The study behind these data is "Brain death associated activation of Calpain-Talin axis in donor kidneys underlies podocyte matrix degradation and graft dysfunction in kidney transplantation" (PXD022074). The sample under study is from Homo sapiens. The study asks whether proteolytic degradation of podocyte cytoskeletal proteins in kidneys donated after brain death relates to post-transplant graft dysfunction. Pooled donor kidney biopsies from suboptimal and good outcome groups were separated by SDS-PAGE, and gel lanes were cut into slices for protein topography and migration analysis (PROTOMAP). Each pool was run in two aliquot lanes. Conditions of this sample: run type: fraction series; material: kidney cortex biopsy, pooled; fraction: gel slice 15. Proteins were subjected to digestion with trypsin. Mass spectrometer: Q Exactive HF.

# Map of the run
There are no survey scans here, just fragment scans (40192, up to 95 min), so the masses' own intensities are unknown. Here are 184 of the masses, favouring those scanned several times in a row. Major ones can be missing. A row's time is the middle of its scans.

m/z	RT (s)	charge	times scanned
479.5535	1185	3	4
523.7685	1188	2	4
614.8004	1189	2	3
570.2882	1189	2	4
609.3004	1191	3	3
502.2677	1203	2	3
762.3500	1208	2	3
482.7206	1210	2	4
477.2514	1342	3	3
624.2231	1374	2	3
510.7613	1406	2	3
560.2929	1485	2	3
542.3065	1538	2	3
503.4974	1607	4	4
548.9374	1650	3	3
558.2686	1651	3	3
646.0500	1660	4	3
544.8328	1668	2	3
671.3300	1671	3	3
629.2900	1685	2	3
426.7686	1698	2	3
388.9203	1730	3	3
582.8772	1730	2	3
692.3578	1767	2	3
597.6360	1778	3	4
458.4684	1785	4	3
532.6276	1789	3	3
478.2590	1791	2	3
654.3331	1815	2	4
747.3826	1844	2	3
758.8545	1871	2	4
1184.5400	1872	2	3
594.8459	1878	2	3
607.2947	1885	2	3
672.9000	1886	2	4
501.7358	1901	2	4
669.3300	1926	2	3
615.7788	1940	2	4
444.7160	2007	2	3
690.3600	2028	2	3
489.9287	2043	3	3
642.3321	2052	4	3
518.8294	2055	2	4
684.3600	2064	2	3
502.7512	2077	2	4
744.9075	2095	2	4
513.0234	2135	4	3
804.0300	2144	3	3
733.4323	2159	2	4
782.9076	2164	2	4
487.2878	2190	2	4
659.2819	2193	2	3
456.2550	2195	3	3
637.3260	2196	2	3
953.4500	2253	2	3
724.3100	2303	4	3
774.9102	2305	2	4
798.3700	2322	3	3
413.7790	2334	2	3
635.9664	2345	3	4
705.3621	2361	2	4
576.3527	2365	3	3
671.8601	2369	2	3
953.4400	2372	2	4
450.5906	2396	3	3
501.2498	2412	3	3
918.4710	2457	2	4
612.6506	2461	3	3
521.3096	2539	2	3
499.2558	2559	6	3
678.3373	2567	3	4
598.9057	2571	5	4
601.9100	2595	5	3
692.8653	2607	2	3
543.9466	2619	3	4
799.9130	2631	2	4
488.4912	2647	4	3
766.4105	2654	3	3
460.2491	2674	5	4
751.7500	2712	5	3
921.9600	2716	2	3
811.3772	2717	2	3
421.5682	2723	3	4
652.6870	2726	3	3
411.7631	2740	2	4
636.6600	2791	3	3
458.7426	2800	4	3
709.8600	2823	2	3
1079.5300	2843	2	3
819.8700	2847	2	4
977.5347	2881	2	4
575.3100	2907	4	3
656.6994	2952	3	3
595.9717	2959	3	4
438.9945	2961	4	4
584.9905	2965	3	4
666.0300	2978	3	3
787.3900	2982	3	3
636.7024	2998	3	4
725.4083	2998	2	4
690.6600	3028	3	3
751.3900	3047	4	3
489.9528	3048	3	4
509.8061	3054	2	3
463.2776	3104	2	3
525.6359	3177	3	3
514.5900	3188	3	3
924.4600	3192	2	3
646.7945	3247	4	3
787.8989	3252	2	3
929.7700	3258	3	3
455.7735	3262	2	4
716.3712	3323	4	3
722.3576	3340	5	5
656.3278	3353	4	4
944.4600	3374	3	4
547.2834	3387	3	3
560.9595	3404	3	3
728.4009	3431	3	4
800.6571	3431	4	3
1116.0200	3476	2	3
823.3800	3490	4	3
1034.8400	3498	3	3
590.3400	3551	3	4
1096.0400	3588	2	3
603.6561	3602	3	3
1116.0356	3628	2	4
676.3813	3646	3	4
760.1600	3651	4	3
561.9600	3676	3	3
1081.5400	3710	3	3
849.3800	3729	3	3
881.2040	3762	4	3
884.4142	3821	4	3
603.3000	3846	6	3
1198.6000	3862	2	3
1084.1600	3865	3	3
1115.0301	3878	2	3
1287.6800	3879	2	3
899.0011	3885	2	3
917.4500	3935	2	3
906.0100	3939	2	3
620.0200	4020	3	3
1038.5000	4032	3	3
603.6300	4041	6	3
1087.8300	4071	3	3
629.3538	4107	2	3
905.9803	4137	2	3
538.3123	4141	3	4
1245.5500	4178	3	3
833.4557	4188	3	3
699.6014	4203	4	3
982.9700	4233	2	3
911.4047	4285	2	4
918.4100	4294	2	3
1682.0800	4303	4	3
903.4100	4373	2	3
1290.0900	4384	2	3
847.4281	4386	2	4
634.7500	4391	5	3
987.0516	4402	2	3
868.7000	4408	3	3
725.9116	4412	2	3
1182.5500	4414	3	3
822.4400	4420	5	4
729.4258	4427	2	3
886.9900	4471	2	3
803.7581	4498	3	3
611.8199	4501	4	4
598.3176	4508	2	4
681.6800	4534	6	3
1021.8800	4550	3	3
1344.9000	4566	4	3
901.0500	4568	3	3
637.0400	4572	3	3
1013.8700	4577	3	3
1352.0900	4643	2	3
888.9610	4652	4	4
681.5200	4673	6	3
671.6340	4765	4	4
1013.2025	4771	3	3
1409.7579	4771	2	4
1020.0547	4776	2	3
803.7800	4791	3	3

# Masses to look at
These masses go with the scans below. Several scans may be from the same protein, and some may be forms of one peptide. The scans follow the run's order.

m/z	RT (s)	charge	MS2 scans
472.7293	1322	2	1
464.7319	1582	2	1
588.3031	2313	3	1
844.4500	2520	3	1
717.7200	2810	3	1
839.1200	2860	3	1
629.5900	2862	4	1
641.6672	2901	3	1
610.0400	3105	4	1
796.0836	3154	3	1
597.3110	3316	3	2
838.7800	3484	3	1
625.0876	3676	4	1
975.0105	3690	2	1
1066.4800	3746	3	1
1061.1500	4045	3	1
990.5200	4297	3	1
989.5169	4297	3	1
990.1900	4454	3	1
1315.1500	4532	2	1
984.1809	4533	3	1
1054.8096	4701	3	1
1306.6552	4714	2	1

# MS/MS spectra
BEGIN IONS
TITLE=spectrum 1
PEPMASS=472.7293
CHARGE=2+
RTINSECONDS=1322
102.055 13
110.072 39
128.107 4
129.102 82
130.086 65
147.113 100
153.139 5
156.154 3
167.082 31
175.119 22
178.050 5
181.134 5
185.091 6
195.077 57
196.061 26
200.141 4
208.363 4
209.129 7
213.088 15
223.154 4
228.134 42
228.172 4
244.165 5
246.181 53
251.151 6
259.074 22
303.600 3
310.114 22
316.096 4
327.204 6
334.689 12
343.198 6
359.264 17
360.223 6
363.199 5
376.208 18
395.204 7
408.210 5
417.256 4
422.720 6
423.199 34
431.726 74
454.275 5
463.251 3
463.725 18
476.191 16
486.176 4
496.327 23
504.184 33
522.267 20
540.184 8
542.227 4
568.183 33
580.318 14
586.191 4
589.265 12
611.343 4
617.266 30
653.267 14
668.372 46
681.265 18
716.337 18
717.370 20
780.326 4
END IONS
Peptide candidates: {"EM[Oxidation]GDHLVK": "firm, 99%"}
Peaks accounted for:
a1	102.055
immonium H	110.072
y1-H2O	129.102
y1-NH3	130.086
y1	147.113
b2-CH4SO	213.088
y2-H2O	228.172
y2	246.181
b2-H2O	259.074
internal GDH	310.114
b3-H2O	316.096
y6^2+	334.689
y3	359.264
y7-CH4SO^2+	376.208
y7^2+	408.210
internal GDHL	423.199
precursor-H2O^2+	463.725
y4	496.327
b5-H2O	568.183
b5	586.191
y5	611.343
y6	668.372
b6-H2O	681.265
b7-H2O	780.326

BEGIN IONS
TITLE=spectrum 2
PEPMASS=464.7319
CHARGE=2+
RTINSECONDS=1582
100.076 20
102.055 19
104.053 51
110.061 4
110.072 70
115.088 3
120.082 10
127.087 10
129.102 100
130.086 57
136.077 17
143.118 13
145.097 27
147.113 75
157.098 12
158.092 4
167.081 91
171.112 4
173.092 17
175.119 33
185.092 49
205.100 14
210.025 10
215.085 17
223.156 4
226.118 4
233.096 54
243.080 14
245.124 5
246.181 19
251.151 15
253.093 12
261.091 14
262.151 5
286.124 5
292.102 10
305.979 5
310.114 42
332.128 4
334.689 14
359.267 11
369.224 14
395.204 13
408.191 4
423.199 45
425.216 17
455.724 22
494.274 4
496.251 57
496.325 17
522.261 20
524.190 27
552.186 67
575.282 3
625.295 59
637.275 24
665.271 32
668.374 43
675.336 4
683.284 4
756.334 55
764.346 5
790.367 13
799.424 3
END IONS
Against scan 1, this peptide measures about 15.99 Da lighter. The peaks in common include scan 1's y1, y2, y3, y4, y6 and y6^2+.
Peptide candidates: {"EMGDHLVK": "firm, 99%"}
Peaks accounted for:
a1	102.055
immonium M	104.053
immonium H	110.072
y1-H2O	129.102
y1-NH3	130.086
y1	147.113
a2	233.096
b2-H2O	243.080
y2	246.181
b2	261.091
internal GDH	310.114
y6^2+	334.689
y3	359.267
internal GDHL	423.199
precursor-H2O^2+	455.724
y4	496.325
b5-H2O	552.186
b6-H2O	665.271
y6	668.374
b6	683.284
b7-H2O	764.346
y7	799.424
Apparently also in the isolation window: ATMEAYSR/2 at m/z 464.71, with b2 173.092, y1 175.119, y2 262.151, y3 425.216, y4 496.251, y5 625.295, y6 756.334

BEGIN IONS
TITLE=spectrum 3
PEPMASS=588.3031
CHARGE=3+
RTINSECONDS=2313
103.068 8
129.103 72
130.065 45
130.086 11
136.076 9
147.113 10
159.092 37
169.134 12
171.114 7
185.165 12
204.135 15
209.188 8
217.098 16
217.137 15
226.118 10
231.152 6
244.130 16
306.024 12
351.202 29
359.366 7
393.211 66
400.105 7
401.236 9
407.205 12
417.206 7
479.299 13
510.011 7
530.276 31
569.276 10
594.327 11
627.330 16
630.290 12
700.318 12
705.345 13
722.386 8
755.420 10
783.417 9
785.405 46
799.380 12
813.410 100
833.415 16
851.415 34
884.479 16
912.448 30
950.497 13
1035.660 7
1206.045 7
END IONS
Peptide candidates: {"IMREPWVEQDKFGK": "firm, 99%"}
Peaks accounted for:
y1-H2O	129.103
y1-NH3	130.086
y1	147.113
immonium W	159.092
y2	204.135
a2	217.137
internal DK	244.130
y3	351.202
b3	401.236
b6^2+	407.205
y4	479.299
b4	530.276
y5	594.327
b5	627.330
y6	722.386
b6	813.410
y7-H2O	833.415
y8	950.497

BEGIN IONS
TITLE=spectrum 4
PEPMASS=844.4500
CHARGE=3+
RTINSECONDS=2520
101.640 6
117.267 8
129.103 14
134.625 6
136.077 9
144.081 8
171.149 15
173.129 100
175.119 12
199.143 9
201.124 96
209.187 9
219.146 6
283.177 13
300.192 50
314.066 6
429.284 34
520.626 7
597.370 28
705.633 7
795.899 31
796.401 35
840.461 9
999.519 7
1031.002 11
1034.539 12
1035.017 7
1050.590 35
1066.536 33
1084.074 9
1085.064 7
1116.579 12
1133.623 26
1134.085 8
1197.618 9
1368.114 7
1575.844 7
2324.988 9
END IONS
Peptide candidates: {"SIVVANYEESIKM[Oxidation]PINEPAPGKK selected as M+1": "good, 90%"}
Peaks accounted for:
y1-H2O	129.103
immonium Y	136.077
internal VV-CO	171.149
a2	173.129
internal VV	199.143
b2	201.124
internal PGK	283.177
b3	300.192
y4	429.284
y6	597.370
y8	840.461
y18^2+	1031.002
y19-CH4SO^2+	1034.539
y10	1050.590
y19^2+	1066.536
y11-CH4SO	1133.623
y11	1197.618

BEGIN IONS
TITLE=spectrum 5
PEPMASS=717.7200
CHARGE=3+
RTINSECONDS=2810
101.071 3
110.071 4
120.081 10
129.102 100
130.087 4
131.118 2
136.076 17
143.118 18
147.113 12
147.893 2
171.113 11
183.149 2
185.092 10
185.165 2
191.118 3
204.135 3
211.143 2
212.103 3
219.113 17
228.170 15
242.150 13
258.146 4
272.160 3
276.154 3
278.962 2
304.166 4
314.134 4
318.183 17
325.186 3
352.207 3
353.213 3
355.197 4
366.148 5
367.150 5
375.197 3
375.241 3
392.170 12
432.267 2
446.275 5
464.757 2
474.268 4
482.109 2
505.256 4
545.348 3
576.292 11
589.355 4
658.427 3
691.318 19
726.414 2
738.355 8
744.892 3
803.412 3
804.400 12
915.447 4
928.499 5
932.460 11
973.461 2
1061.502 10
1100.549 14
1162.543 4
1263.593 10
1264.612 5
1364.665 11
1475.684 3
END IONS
Peptide candidates: {"VKFAVLQTYGDTTHTLVEK selected as M+1": "firm, 98%"}
Peaks accounted for:
immonium Q	101.071
immonium H	110.071
immonium F	120.081
y1-H2O	129.102
y1-NH3	130.087
immonium Y	136.076
y1	147.113
b2-NH3	211.143
b2	228.170
y2-H2O	258.146
y2	276.154
internal FAV	318.183
y6-NH3^2+	355.197
b3	375.241
b4	446.275
y8^2+	464.757
b5	545.348
y5	589.355
b6	658.427
y6	726.414
y13-NH3^2+	738.355
y14^2+	803.412
y8	928.499
y10	1100.549
y12	1364.665
y13-NH3	1475.684

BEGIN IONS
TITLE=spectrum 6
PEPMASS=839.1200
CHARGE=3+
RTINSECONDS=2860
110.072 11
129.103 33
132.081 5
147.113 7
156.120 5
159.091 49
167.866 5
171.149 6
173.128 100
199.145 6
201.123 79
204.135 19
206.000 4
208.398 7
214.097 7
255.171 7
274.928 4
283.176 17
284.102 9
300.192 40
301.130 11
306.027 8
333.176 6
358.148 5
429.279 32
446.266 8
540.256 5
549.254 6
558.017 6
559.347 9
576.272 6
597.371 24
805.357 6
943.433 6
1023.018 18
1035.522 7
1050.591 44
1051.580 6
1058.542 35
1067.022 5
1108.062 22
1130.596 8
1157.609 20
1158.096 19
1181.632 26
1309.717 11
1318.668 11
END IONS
Peptide candidates: {"SIVVANYEESIKMPINEPAPGKK selected as M+1": "good, 90%"}
Peaks accounted for:
y1-H2O	129.103
y1	147.113
internal VV-CO	171.149
a2	173.128
internal VV	199.145
b2	201.123
internal PGK	283.176
b3	300.192
y4	429.279
y6	597.371
y18^2+	1023.018
y10	1050.591
y19^2+	1058.542
y20^2+	1108.062
y21^2+	1157.609
y11	1181.632
y12	1309.717

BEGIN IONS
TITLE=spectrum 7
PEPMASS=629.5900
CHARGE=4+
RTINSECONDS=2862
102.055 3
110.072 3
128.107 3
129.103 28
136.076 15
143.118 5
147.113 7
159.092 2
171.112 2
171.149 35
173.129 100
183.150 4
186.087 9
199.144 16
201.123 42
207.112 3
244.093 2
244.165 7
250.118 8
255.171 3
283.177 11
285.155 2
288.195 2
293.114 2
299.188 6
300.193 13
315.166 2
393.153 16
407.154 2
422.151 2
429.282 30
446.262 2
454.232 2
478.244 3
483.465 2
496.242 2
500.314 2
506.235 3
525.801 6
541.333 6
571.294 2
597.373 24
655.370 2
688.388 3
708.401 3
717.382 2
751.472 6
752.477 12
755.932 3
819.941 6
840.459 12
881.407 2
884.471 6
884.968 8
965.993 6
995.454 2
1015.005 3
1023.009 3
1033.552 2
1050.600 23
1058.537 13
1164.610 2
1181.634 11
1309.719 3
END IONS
Peptide candidates: {"SIVVANYEESIKMPINEPAPGKK selected as M+1": "firm, 99%"}
Peaks accounted for:
immonium E	102.055
y1-H2O	129.103
immonium Y	136.076
internal VA-CO	143.118
y1	147.113
internal VA	171.112
internal VV-CO	171.149
a2	173.129
internal AN	186.087
internal VV	199.144
b2	201.123
internal NE	244.093
internal PGK	283.177
internal VAN	285.155
internal YE	293.114
y6^2+	299.188
b3	300.193
internal NYE	407.154
y4	429.282
internal PINE	454.232
y5	500.314
y10^2+	525.801
y6	597.373
y12^2+	655.370
y7-H2O	708.401
y15^2+	819.941
y8	840.459
y16^2+	884.471
y16^2+ iso1	884.968
y17^2+	965.993
y18^2+	1023.009
y10-NH3	1033.552
y10	1050.600
y19^2+	1058.537
y11-NH3	1164.610
y11	1181.634
y12	1309.719

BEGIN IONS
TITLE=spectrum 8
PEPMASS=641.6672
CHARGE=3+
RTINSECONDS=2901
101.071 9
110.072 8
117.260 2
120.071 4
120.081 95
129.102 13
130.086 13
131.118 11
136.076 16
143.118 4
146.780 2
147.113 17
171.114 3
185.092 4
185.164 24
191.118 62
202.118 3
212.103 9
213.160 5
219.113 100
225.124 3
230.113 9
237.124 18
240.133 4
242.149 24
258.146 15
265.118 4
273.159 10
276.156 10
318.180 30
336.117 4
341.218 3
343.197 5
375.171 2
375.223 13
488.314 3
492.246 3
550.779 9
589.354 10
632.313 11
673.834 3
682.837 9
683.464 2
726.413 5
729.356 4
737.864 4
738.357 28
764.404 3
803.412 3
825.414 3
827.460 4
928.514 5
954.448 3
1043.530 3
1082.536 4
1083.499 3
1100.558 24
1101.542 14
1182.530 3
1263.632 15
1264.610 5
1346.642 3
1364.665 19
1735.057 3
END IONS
Peptide candidates: {"FAVLQTYGDTTHTLVEK": "firm, 99%"}
Peaks accounted for:
immonium Q	101.071
immonium H	110.072
immonium F	120.081
y1-H2O	129.102
y1-NH3	130.086
immonium Y	136.076
internal AV-CO	143.118
y1	147.113
internal AV	171.114
internal VL-CO	185.164
a2	191.118
internal QT-CO	202.118
internal QT-H2O	212.103
internal VL	213.160
b2	219.113
internal QT	230.113
internal TY-CO	237.124
internal LQ	242.149
y2-H2O	258.146
internal TY	265.118
y2	276.156
b3	318.180
internal YGD	336.117
internal VLQ	341.218
internal LQT	343.197
y3	375.223
y10^2+	550.779
y5	589.354
y11^2+	632.313
y12-H2O^2+	673.834
y12^2+	682.837
y6	726.413
y13-H2O^2+	737.864
y13-NH3^2+	738.357
y14^2+	803.412
y7	827.460
y8	928.514
y9	1043.530
y10-H2O	1082.536
y10	1100.558
y11	1263.632
y12-H2O	1346.642
y12	1364.665

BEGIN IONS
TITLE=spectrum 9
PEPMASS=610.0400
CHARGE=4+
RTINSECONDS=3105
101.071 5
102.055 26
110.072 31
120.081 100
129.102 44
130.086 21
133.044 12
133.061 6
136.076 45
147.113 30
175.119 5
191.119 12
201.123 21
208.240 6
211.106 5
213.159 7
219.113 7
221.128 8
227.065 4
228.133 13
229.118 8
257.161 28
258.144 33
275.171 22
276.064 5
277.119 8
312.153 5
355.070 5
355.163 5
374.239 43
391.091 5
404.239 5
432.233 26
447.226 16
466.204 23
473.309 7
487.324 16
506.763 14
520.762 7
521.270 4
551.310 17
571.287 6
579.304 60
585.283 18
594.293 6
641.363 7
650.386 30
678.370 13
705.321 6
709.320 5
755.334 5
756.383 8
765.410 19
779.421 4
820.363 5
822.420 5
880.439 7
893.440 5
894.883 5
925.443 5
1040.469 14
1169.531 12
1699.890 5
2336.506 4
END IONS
Peptide candidates: {"HGDGVKDIAFEVEDC[Carbamidomethyl]DYIVQK": "firm, 99%"}
Peaks accounted for:
immonium Q	101.071
immonium E	102.055
immonium H	110.072
immonium F	120.081
y1-H2O	129.102
y1-NH3	130.086
immonium C(cam)	133.044
immonium Y	136.076
y1	147.113
internal AF-CO	191.119
internal DI-CO	201.123
internal IV	213.159
internal AF	219.113
internal VQ	228.133
internal DI	229.118
y2-H2O	257.161
y2-NH3	258.144
y2	275.171
internal DC[Carbamidomethyl]	276.064
internal FE	277.119
b7^2+	355.163
y3	374.239
internal DC[Carbamidomethyl]D	391.091
b9^2+	447.226
b5	466.204
y4	487.324
b10^2+	520.762
b11^2+	585.283
b6	594.293
y5	650.386
b7	709.320
y6	765.410
b9	893.440
y7	925.443
y8	1040.469

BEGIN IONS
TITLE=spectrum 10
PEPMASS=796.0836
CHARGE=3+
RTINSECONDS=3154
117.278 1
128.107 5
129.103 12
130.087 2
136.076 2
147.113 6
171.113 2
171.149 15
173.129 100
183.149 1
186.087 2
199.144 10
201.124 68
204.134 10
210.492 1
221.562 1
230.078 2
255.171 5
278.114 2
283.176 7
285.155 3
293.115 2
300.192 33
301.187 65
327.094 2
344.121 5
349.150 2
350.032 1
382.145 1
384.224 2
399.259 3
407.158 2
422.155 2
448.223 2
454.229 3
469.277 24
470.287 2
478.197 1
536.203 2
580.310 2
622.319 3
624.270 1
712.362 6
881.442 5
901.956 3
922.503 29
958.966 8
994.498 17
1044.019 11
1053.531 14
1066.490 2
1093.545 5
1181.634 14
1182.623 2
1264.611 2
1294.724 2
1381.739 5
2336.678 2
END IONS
Peptide candidates: {"SIVVANYEESIKMPINEPAPGK": "firm, 99%"}
Peaks accounted for:
y1-H2O	129.103
y1-NH3	130.087
immonium Y	136.076
y1	147.113
internal VA	171.113
internal VV-CO	171.149
a2	173.129
internal AN	186.087
internal VV	199.144
b2	201.124
y2	204.134
internal NY	278.114
y3-H2O	283.176
internal VAN	285.155
internal YE	293.115
b3	300.192
y3	301.187
internal ANY	349.150
internal VVAN	384.224
b4	399.259
internal NYE	407.158
internal YEE	422.155
internal PINE	454.229
y5	469.277
internal NYEE	536.203
y6-H2O	580.310
internal PINEPA	622.319
y7	712.362
y16^2+	901.956
y9	922.503
y17^2+	958.966
y18^2+	994.498
y19^2+	1044.019
y10	1053.531
y20^2+	1093.545
y11	1181.634
y12	1294.724
y13	1381.739

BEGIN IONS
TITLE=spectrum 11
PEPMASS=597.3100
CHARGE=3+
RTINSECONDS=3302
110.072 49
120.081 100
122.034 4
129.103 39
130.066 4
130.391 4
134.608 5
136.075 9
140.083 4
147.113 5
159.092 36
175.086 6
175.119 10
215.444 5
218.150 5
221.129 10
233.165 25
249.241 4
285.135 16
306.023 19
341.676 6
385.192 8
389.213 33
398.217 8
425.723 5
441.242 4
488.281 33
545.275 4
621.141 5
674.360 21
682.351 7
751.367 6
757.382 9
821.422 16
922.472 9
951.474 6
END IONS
Peptide candidates: {"FLHFHSVTFWVGNAK": "firm, 99%"}
Peaks accounted for:
immonium H	110.072
immonium F	120.081
y1-H2O	129.103
y1	147.113
immonium W	159.092
y2	218.150
a2	233.165
internal HF	285.135
b5^2+	341.676
b6^2+	385.192
y4	389.213
b3	398.217
b7-H2O^2+	425.723
y5	488.281
y6	674.360
b5	682.351
b6-H2O	751.367
y7	821.422
y8	922.472
b8-H2O	951.474

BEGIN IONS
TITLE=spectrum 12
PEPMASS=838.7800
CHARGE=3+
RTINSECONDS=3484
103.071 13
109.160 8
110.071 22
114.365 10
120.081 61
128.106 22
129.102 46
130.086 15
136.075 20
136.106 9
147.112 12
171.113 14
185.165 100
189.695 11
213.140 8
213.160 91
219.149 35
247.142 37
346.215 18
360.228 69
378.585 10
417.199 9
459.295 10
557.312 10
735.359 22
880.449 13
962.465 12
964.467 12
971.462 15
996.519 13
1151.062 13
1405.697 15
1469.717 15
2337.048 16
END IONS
Peptide candidates: {"IVFVLSSALNPWNKEM[Oxidation]GDHLVK selected as M+1": "fair, 80%", "IVFVLSSALNPW[Oxidation]NKEMGDHLVK selected as M+1": "speculative, 5%"}
Positional isomers that this scan does not fully resolve.
Peaks accounted for (first sequence):
immonium H	110.071
immonium F	120.081
y1-H2O	129.102
y1-NH3	130.086
y1	147.112
a2	185.165
b2	213.160
internal VF-CO	219.149
internal VF	247.142
b3	360.228
b4	459.295
y12^2+	735.359
y8-CH4SO	880.449
y17-H2O^2+	962.465
y12	1469.717

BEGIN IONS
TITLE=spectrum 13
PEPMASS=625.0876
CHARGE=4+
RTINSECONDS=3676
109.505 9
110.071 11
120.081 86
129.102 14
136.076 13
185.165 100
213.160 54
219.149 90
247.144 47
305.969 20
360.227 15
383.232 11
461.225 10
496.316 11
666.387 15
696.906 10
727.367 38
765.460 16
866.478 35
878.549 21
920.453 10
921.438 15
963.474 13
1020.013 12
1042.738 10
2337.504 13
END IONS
Peptide candidates: {"IVFVLSSALNPWNKEMGDHLVK": "good, 90%"}
Peaks accounted for:
immonium H	110.071
immonium F	120.081
y1-H2O	129.102
a2	185.165
b2	213.160
internal VF-CO	219.149
internal VF	247.144
b3	360.227
y4	496.316
y12^2+	727.367
y17^2+	963.474
y18^2+	1020.013

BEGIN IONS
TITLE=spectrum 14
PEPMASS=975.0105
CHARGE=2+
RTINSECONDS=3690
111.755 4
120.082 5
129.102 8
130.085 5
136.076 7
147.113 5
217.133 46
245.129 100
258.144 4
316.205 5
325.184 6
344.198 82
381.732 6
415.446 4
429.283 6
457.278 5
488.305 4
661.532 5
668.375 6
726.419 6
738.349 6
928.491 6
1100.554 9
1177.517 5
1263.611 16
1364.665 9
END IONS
Compared with scan 8, this peptide measures about 26.03 Da heavier. Shared peaks include scan 8's y1, y6, y10, y11 and y12. Moved by the same mass: that scan's b3 to 344.198.
Peptide candidates: {"[Delta:H(2)C(2)]-FAVLQTYGDTTHTLVEK": "good, 85%"}
Peaks accounted for:
immonium F	120.082
y1-H2O	129.102
y1-NH3	130.085
immonium Y	136.076
y1	147.113
a2	217.133
b2	245.129
y2-H2O	258.144
a3	316.205
b3	344.198
a4	429.283
b4	457.278
y4	488.305
b6-H2O	668.375
y6	726.419
y13-NH3^2+	738.349
y10	1100.554
y11	1263.611
y12	1364.665

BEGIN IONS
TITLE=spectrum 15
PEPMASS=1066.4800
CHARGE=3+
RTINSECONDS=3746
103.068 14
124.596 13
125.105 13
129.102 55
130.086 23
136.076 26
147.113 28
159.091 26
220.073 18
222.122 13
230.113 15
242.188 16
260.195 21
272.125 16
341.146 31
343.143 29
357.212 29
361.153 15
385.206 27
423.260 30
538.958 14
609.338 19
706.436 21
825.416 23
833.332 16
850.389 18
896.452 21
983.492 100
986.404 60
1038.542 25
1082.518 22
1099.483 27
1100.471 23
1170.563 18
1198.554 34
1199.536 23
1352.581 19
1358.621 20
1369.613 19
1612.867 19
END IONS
Peptide candidates: {"C[Carbamidomethyl]SLEMIDHIVGNQPDQ[Deamidated]EM[Oxidation]VSASEWYLK selected as M+1": "speculative, 35%", "C[Carbamidomethyl]SLEMIDHIVGNQPDQEM[Oxidation]VSASEWYLK selected as M+2": "speculative, 30%", "C[Carbamidomethyl]SLEMIDHIVGNQ[Deamidated]PDQEM[Oxidation]VSASEWYLK selected as M+1": "speculative, 15%", "C[Carbamidomethyl]SLEMIDHIVGN[Deamidated]QPDQEM[Oxidation]VSASEWYLK selected as M+1": "speculative, 10%"}
Deamidation and a 13C precursor both add about 1 Da.
Peaks accounted for (first sequence):
y1-H2O	129.102
y1-NH3	130.086
immonium Y	136.076
y1	147.113
immonium W	159.091
a2	220.073
y2-H2O	242.188
y2	260.195
internal QPD	341.146
b3-H2O	343.143
b3	361.153
y3	423.260
y4	609.338
y6	825.416
y14^2+	850.389
y7	896.452
y8	983.492
b8	986.404
b9	1099.483
a10	1170.563
b10	1198.554
b12-NH3	1352.581
y11	1358.621
b12	1369.613

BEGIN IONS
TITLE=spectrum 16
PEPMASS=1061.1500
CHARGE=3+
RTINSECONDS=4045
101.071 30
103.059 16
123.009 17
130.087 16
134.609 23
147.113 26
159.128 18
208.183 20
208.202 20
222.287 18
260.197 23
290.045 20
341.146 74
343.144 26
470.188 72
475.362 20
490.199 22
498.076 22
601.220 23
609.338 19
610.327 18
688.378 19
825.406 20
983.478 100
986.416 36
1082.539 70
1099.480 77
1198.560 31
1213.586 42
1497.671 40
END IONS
Peptide candidates: {"C[Carbamidomethyl]SLEMIDHIVGNQPDQEMVSASEWYLK selected as M+2": "tentative, 60%", "C[Carbamidomethyl]SLEMIDHIVGNQPDQ[Deamidated]EMVSASEWYLK selected as M+1": "speculative, 15%", "C[Carbamidomethyl]SLEMIDHIVGN[Deamidated]QPDQEMVSASEWYLK selected as M+1": "speculative, 10%"}
Deamidation and a 13C precursor both add about 1 Da.
Peaks accounted for (first sequence):
immonium Q	101.071
y1-NH3	130.087
y1	147.113
y2	260.197
internal QPD	341.146
b3-H2O	343.144
internal PDQE	470.188
b4	490.199
y4	609.338
y6	825.406
y8	983.478
b8	986.416
y9	1082.539
b9	1099.480
b10	1198.560
y10	1213.586
b13	1497.671

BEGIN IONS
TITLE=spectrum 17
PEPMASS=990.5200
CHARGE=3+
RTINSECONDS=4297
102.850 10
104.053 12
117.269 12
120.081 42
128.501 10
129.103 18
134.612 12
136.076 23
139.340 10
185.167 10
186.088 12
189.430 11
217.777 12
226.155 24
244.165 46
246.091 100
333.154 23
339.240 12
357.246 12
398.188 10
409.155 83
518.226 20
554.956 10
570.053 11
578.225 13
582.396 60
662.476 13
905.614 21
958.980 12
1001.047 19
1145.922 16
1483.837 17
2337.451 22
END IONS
Peptide candidates: {"MNYIGQFLPGYEAPAFM[Oxidation]DPLLPKLPK selected as M+3": "tentative, 50%", "MNYIGQFLP[Oxidation]GYEAPAFMDPLLPKLPK selected as M+3": "speculative, 10%"}
Positional isomers that this scan does not fully resolve.
Peaks accounted for (first sequence):
immonium M	104.053
immonium F	120.081
y1-H2O	129.103
immonium Y	136.076
internal GQ	186.088
y2-H2O	226.155
y2	244.165
b2	246.091
internal GQF	333.154
y3-H2O	339.240
y3	357.246
b3	409.155
internal PGYEA	518.226
internal PAFM[Oxidation]D	578.225
y5	582.396
y8	905.614

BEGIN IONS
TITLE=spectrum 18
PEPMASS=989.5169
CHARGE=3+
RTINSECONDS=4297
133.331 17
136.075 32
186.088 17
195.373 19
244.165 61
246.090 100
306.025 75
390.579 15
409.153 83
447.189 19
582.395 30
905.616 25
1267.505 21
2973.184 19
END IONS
Peptide candidates: {"MNYIGQFLPGYEAPAFM[Oxidation]DPLLPKLPK": "tentative, 60%"}
Peaks accounted for:
immonium Y	136.075
internal GQ	186.088
y2	244.165
b2	246.090
b3	409.153
internal PGYE	447.189
y5	582.395
y8	905.616

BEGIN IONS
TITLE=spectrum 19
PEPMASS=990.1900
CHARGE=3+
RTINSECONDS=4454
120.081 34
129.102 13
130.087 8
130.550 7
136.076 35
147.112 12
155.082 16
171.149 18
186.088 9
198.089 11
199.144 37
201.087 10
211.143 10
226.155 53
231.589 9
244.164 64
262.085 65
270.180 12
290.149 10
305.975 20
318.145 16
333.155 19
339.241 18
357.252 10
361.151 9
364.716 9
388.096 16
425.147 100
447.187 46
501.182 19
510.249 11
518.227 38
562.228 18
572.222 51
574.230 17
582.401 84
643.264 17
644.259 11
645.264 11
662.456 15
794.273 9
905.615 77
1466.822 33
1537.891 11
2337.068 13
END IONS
Peptide candidates: {"M[Oxidation]NYIGQFLPGYEAPAFMDPLLPKLPK selected as M+2": "good, 85%"}
Peaks accounted for:
immonium F	120.081
y1-H2O	129.102
y1-NH3	130.087
immonium Y	136.076
y1	147.112
internal PG	155.082
internal GQ	186.088
internal EA	201.087
internal LP	211.143
y2-H2O	226.155
y2	244.164
b2	262.085
internal PGY	318.145
internal GQF	333.155
y3-H2O	339.241
y3	357.252
b3-CH4SO	361.151
b3	425.147
internal PGYE	447.187
internal PAFMD	562.228
y5	582.401
internal PLLPKL	662.456
y8	905.615
y13	1466.822
y14	1537.891

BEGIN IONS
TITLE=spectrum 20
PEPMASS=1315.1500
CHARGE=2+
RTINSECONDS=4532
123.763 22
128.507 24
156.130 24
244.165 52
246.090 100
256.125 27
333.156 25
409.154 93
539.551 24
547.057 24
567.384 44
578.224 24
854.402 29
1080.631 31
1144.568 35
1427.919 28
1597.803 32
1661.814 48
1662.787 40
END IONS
Peptide candidates: {"MNYIGQFLPGYEAPAFM[Oxidation]DPLLPK selected as M+1": "fair, 75%", "MNYIGQFLP[Oxidation]GYEAPAFMDPLLPK selected as M+1": "speculative, 15%"}
Positional isomers that this scan does not fully resolve.
Peaks accounted for (first sequence):
y2	244.165
b2	246.090
internal GQF	333.156
b3	409.154
y5	567.384
internal PAFM[Oxidation]D	578.224
y15	1661.814

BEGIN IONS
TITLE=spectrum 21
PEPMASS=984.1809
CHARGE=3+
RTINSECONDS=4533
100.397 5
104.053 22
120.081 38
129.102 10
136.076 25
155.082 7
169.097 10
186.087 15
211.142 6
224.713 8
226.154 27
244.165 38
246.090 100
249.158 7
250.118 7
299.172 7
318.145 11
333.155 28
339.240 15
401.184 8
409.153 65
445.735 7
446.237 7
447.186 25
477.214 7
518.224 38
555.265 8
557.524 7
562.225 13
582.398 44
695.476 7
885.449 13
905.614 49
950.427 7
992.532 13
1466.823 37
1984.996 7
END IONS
Peptide candidates: {"MNYIGQFLPGYEAPAFMDPLLPKLPK": "good, 90%"}
Peaks accounted for:
immonium M	104.053
immonium F	120.081
y1-H2O	129.102
immonium Y	136.076
internal PG	155.082
internal AP	169.097
internal GQ	186.087
internal LP	211.142
y2-H2O	226.154
y2	244.165
b2	246.090
internal IGQ	299.172
internal PGY	318.145
internal GQF	333.155
y3-H2O	339.240
b3	409.153
internal IGQF	446.237
internal PGYE	447.186
internal PGYEA	518.224
b5-NH3	562.225
y5	582.398
y6	695.476
y8	905.614
y18^2+	992.532
y13	1466.823

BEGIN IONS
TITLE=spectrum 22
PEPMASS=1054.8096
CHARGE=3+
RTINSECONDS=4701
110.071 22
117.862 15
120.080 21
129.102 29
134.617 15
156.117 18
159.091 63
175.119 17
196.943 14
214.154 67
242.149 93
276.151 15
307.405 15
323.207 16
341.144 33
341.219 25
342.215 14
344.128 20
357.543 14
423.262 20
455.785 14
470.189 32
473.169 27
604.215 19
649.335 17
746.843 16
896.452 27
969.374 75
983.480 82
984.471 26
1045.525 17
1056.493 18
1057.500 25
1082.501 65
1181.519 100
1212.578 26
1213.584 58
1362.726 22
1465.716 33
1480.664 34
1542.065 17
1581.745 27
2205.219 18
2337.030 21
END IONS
Peptide candidates: {"C[Pyro-carbamidomethyl]SLEMIDHIVGNQPDQEMVSASEWYLK": "tentative, 40%"}
Peaks accounted for:
immonium H	110.071
y1-H2O	129.102
immonium W	159.091
internal QPD	341.144
b3	344.128
y3	423.262
internal PDQE	470.189
b4	473.169
b5	604.215
y7	896.452
b8	969.374
y8	983.480
b10	1181.519
y10	1213.584
b13	1480.664

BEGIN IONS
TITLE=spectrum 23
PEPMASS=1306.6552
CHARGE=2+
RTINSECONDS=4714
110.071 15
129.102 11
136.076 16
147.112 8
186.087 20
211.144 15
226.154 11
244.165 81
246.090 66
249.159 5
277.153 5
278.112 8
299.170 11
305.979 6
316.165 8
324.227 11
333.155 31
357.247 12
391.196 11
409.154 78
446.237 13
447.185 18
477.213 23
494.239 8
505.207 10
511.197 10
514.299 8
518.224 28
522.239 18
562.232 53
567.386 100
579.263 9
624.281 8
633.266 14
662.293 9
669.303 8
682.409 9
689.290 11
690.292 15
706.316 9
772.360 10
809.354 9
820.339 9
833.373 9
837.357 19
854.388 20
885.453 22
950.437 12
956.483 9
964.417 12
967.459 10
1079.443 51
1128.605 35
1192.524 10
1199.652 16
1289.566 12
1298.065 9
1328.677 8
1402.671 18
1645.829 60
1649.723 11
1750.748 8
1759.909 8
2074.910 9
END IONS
Compared with scan 21, the neutral mass is about 338.23 Da lighter. Shared peaks include scan 21's b2, b3 and y2. Moved by the same mass: that scan's y6 to 357.247 (y3 here), y8 to 567.386 (y5 here), y13 to 1128.605 (y10 here).
Peptide candidates: {"MNYIGQFLPGYEAPAFMDPLLPK": "firm, 99%"}
Peaks accounted for:
y1-H2O	129.102
immonium Y	136.076
y1	147.112
internal GQ	186.087
internal LP	211.144
y2-H2O	226.154
y2	244.165
b2	246.090
internal YI-CO	249.159
internal YI	277.153
internal NY	278.112
internal IGQ	299.170
internal PAF	316.165
internal PLL	324.227
internal GQF	333.155
y3	357.247
internal NYI	391.196
b3	409.154
internal IGQF	446.237
internal PGYE	447.185
a4	494.239
b4-NH3	505.207
internal PGYEA	518.224
b4	522.239
b5-NH3	562.232
y5	567.386
b5	579.263
y6	682.409
b6-NH3	690.292
b7-NH3	837.357
b7	854.388
b8-NH3	950.437
b8	967.459
y10	1128.605
y11	1199.652
y12	1328.677
y15	1645.829

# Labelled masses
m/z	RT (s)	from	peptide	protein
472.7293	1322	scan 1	EM[Oxidation]GDHLVK	HPD
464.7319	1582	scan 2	EMGDHLVK	HPD
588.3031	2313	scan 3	IMREPWVEQDKFGK	HPD
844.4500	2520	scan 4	SIVVANYEESIKM[Oxidation]PINEPAPGKK selected as M+1	HPD
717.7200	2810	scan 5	VKFAVLQTYGDTTHTLVEK selected as M+1	HPD
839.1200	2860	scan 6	SIVVANYEESIKMPINEPAPGKK selected as M+1	HPD
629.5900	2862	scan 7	SIVVANYEESIKMPINEPAPGKK selected as M+1	HPD
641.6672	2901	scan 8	FAVLQTYGDTTHTLVEK	HPD
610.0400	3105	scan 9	HGDGVKDIAFEVEDC[Carbamidomethyl]DYIVQK	HPD
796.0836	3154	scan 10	SIVVANYEESIKMPINEPAPGK	HPD
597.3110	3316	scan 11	FLHFHSVTFWVGNAK	HPD
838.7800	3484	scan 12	IVFVLSSALNPWNKEM[Oxidation]GDHLVK selected as M+1 (site uncertain)	HPD
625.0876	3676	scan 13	IVFVLSSALNPWNKEMGDHLVK	HPD
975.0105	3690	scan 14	[Delta:H(2)C(2)]-FAVLQTYGDTTHTLVEK	HPD
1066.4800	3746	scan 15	C[Carbamidomethyl]SLEMIDHIVGNQPDQ[Deamidated]EM[Oxidation]VSASEWYLK selected as M+1 (uncertain)	HPD
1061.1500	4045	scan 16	C[Carbamidomethyl]SLEMIDHIVGNQPDQEMVSASEWYLK selected as M+2 (uncertain)	HPD
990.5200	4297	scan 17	MNYIGQFLPGYEAPAFM[Oxidation]DPLLPKLPK selected as M+3 (only a guess)	HPD, if the peptide is right
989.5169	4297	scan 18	MNYIGQFLPGYEAPAFM[Oxidation]DPLLPKLPK (uncertain)	HPD, if the peptide is right
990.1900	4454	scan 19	M[Oxidation]NYIGQFLPGYEAPAFMDPLLPKLPK selected as M+2	HPD
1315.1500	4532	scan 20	MNYIGQFLPGYEAPAFM[Oxidation]DPLLPK selected as M+1 (site uncertain)	HPD
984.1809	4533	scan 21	MNYIGQFLPGYEAPAFMDPLLPKLPK	HPD
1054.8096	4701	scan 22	C[Pyro-carbamidomethyl]SLEMIDHIVGNQPDQEMVSASEWYLK (only a guess)	HPD, if the peptide is right
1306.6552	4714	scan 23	MNYIGQFLPGYEAPAFMDPLLPK	HPD

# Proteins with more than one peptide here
- Scans 1, 2, 3, 4, 5, 6, 7, 8, 9, 10, 11, 12, 13, 14, 15, 16, 19, 20, 21 and 23: 12 peptides of 4-hydroxyphenylpyruvate dioxygenase (HPD, P32754). These scans cover residues 16-30, 67-109, 117-202 and 226-248 of its 393 residues. Scans 17, 18 and 22 may belong here too.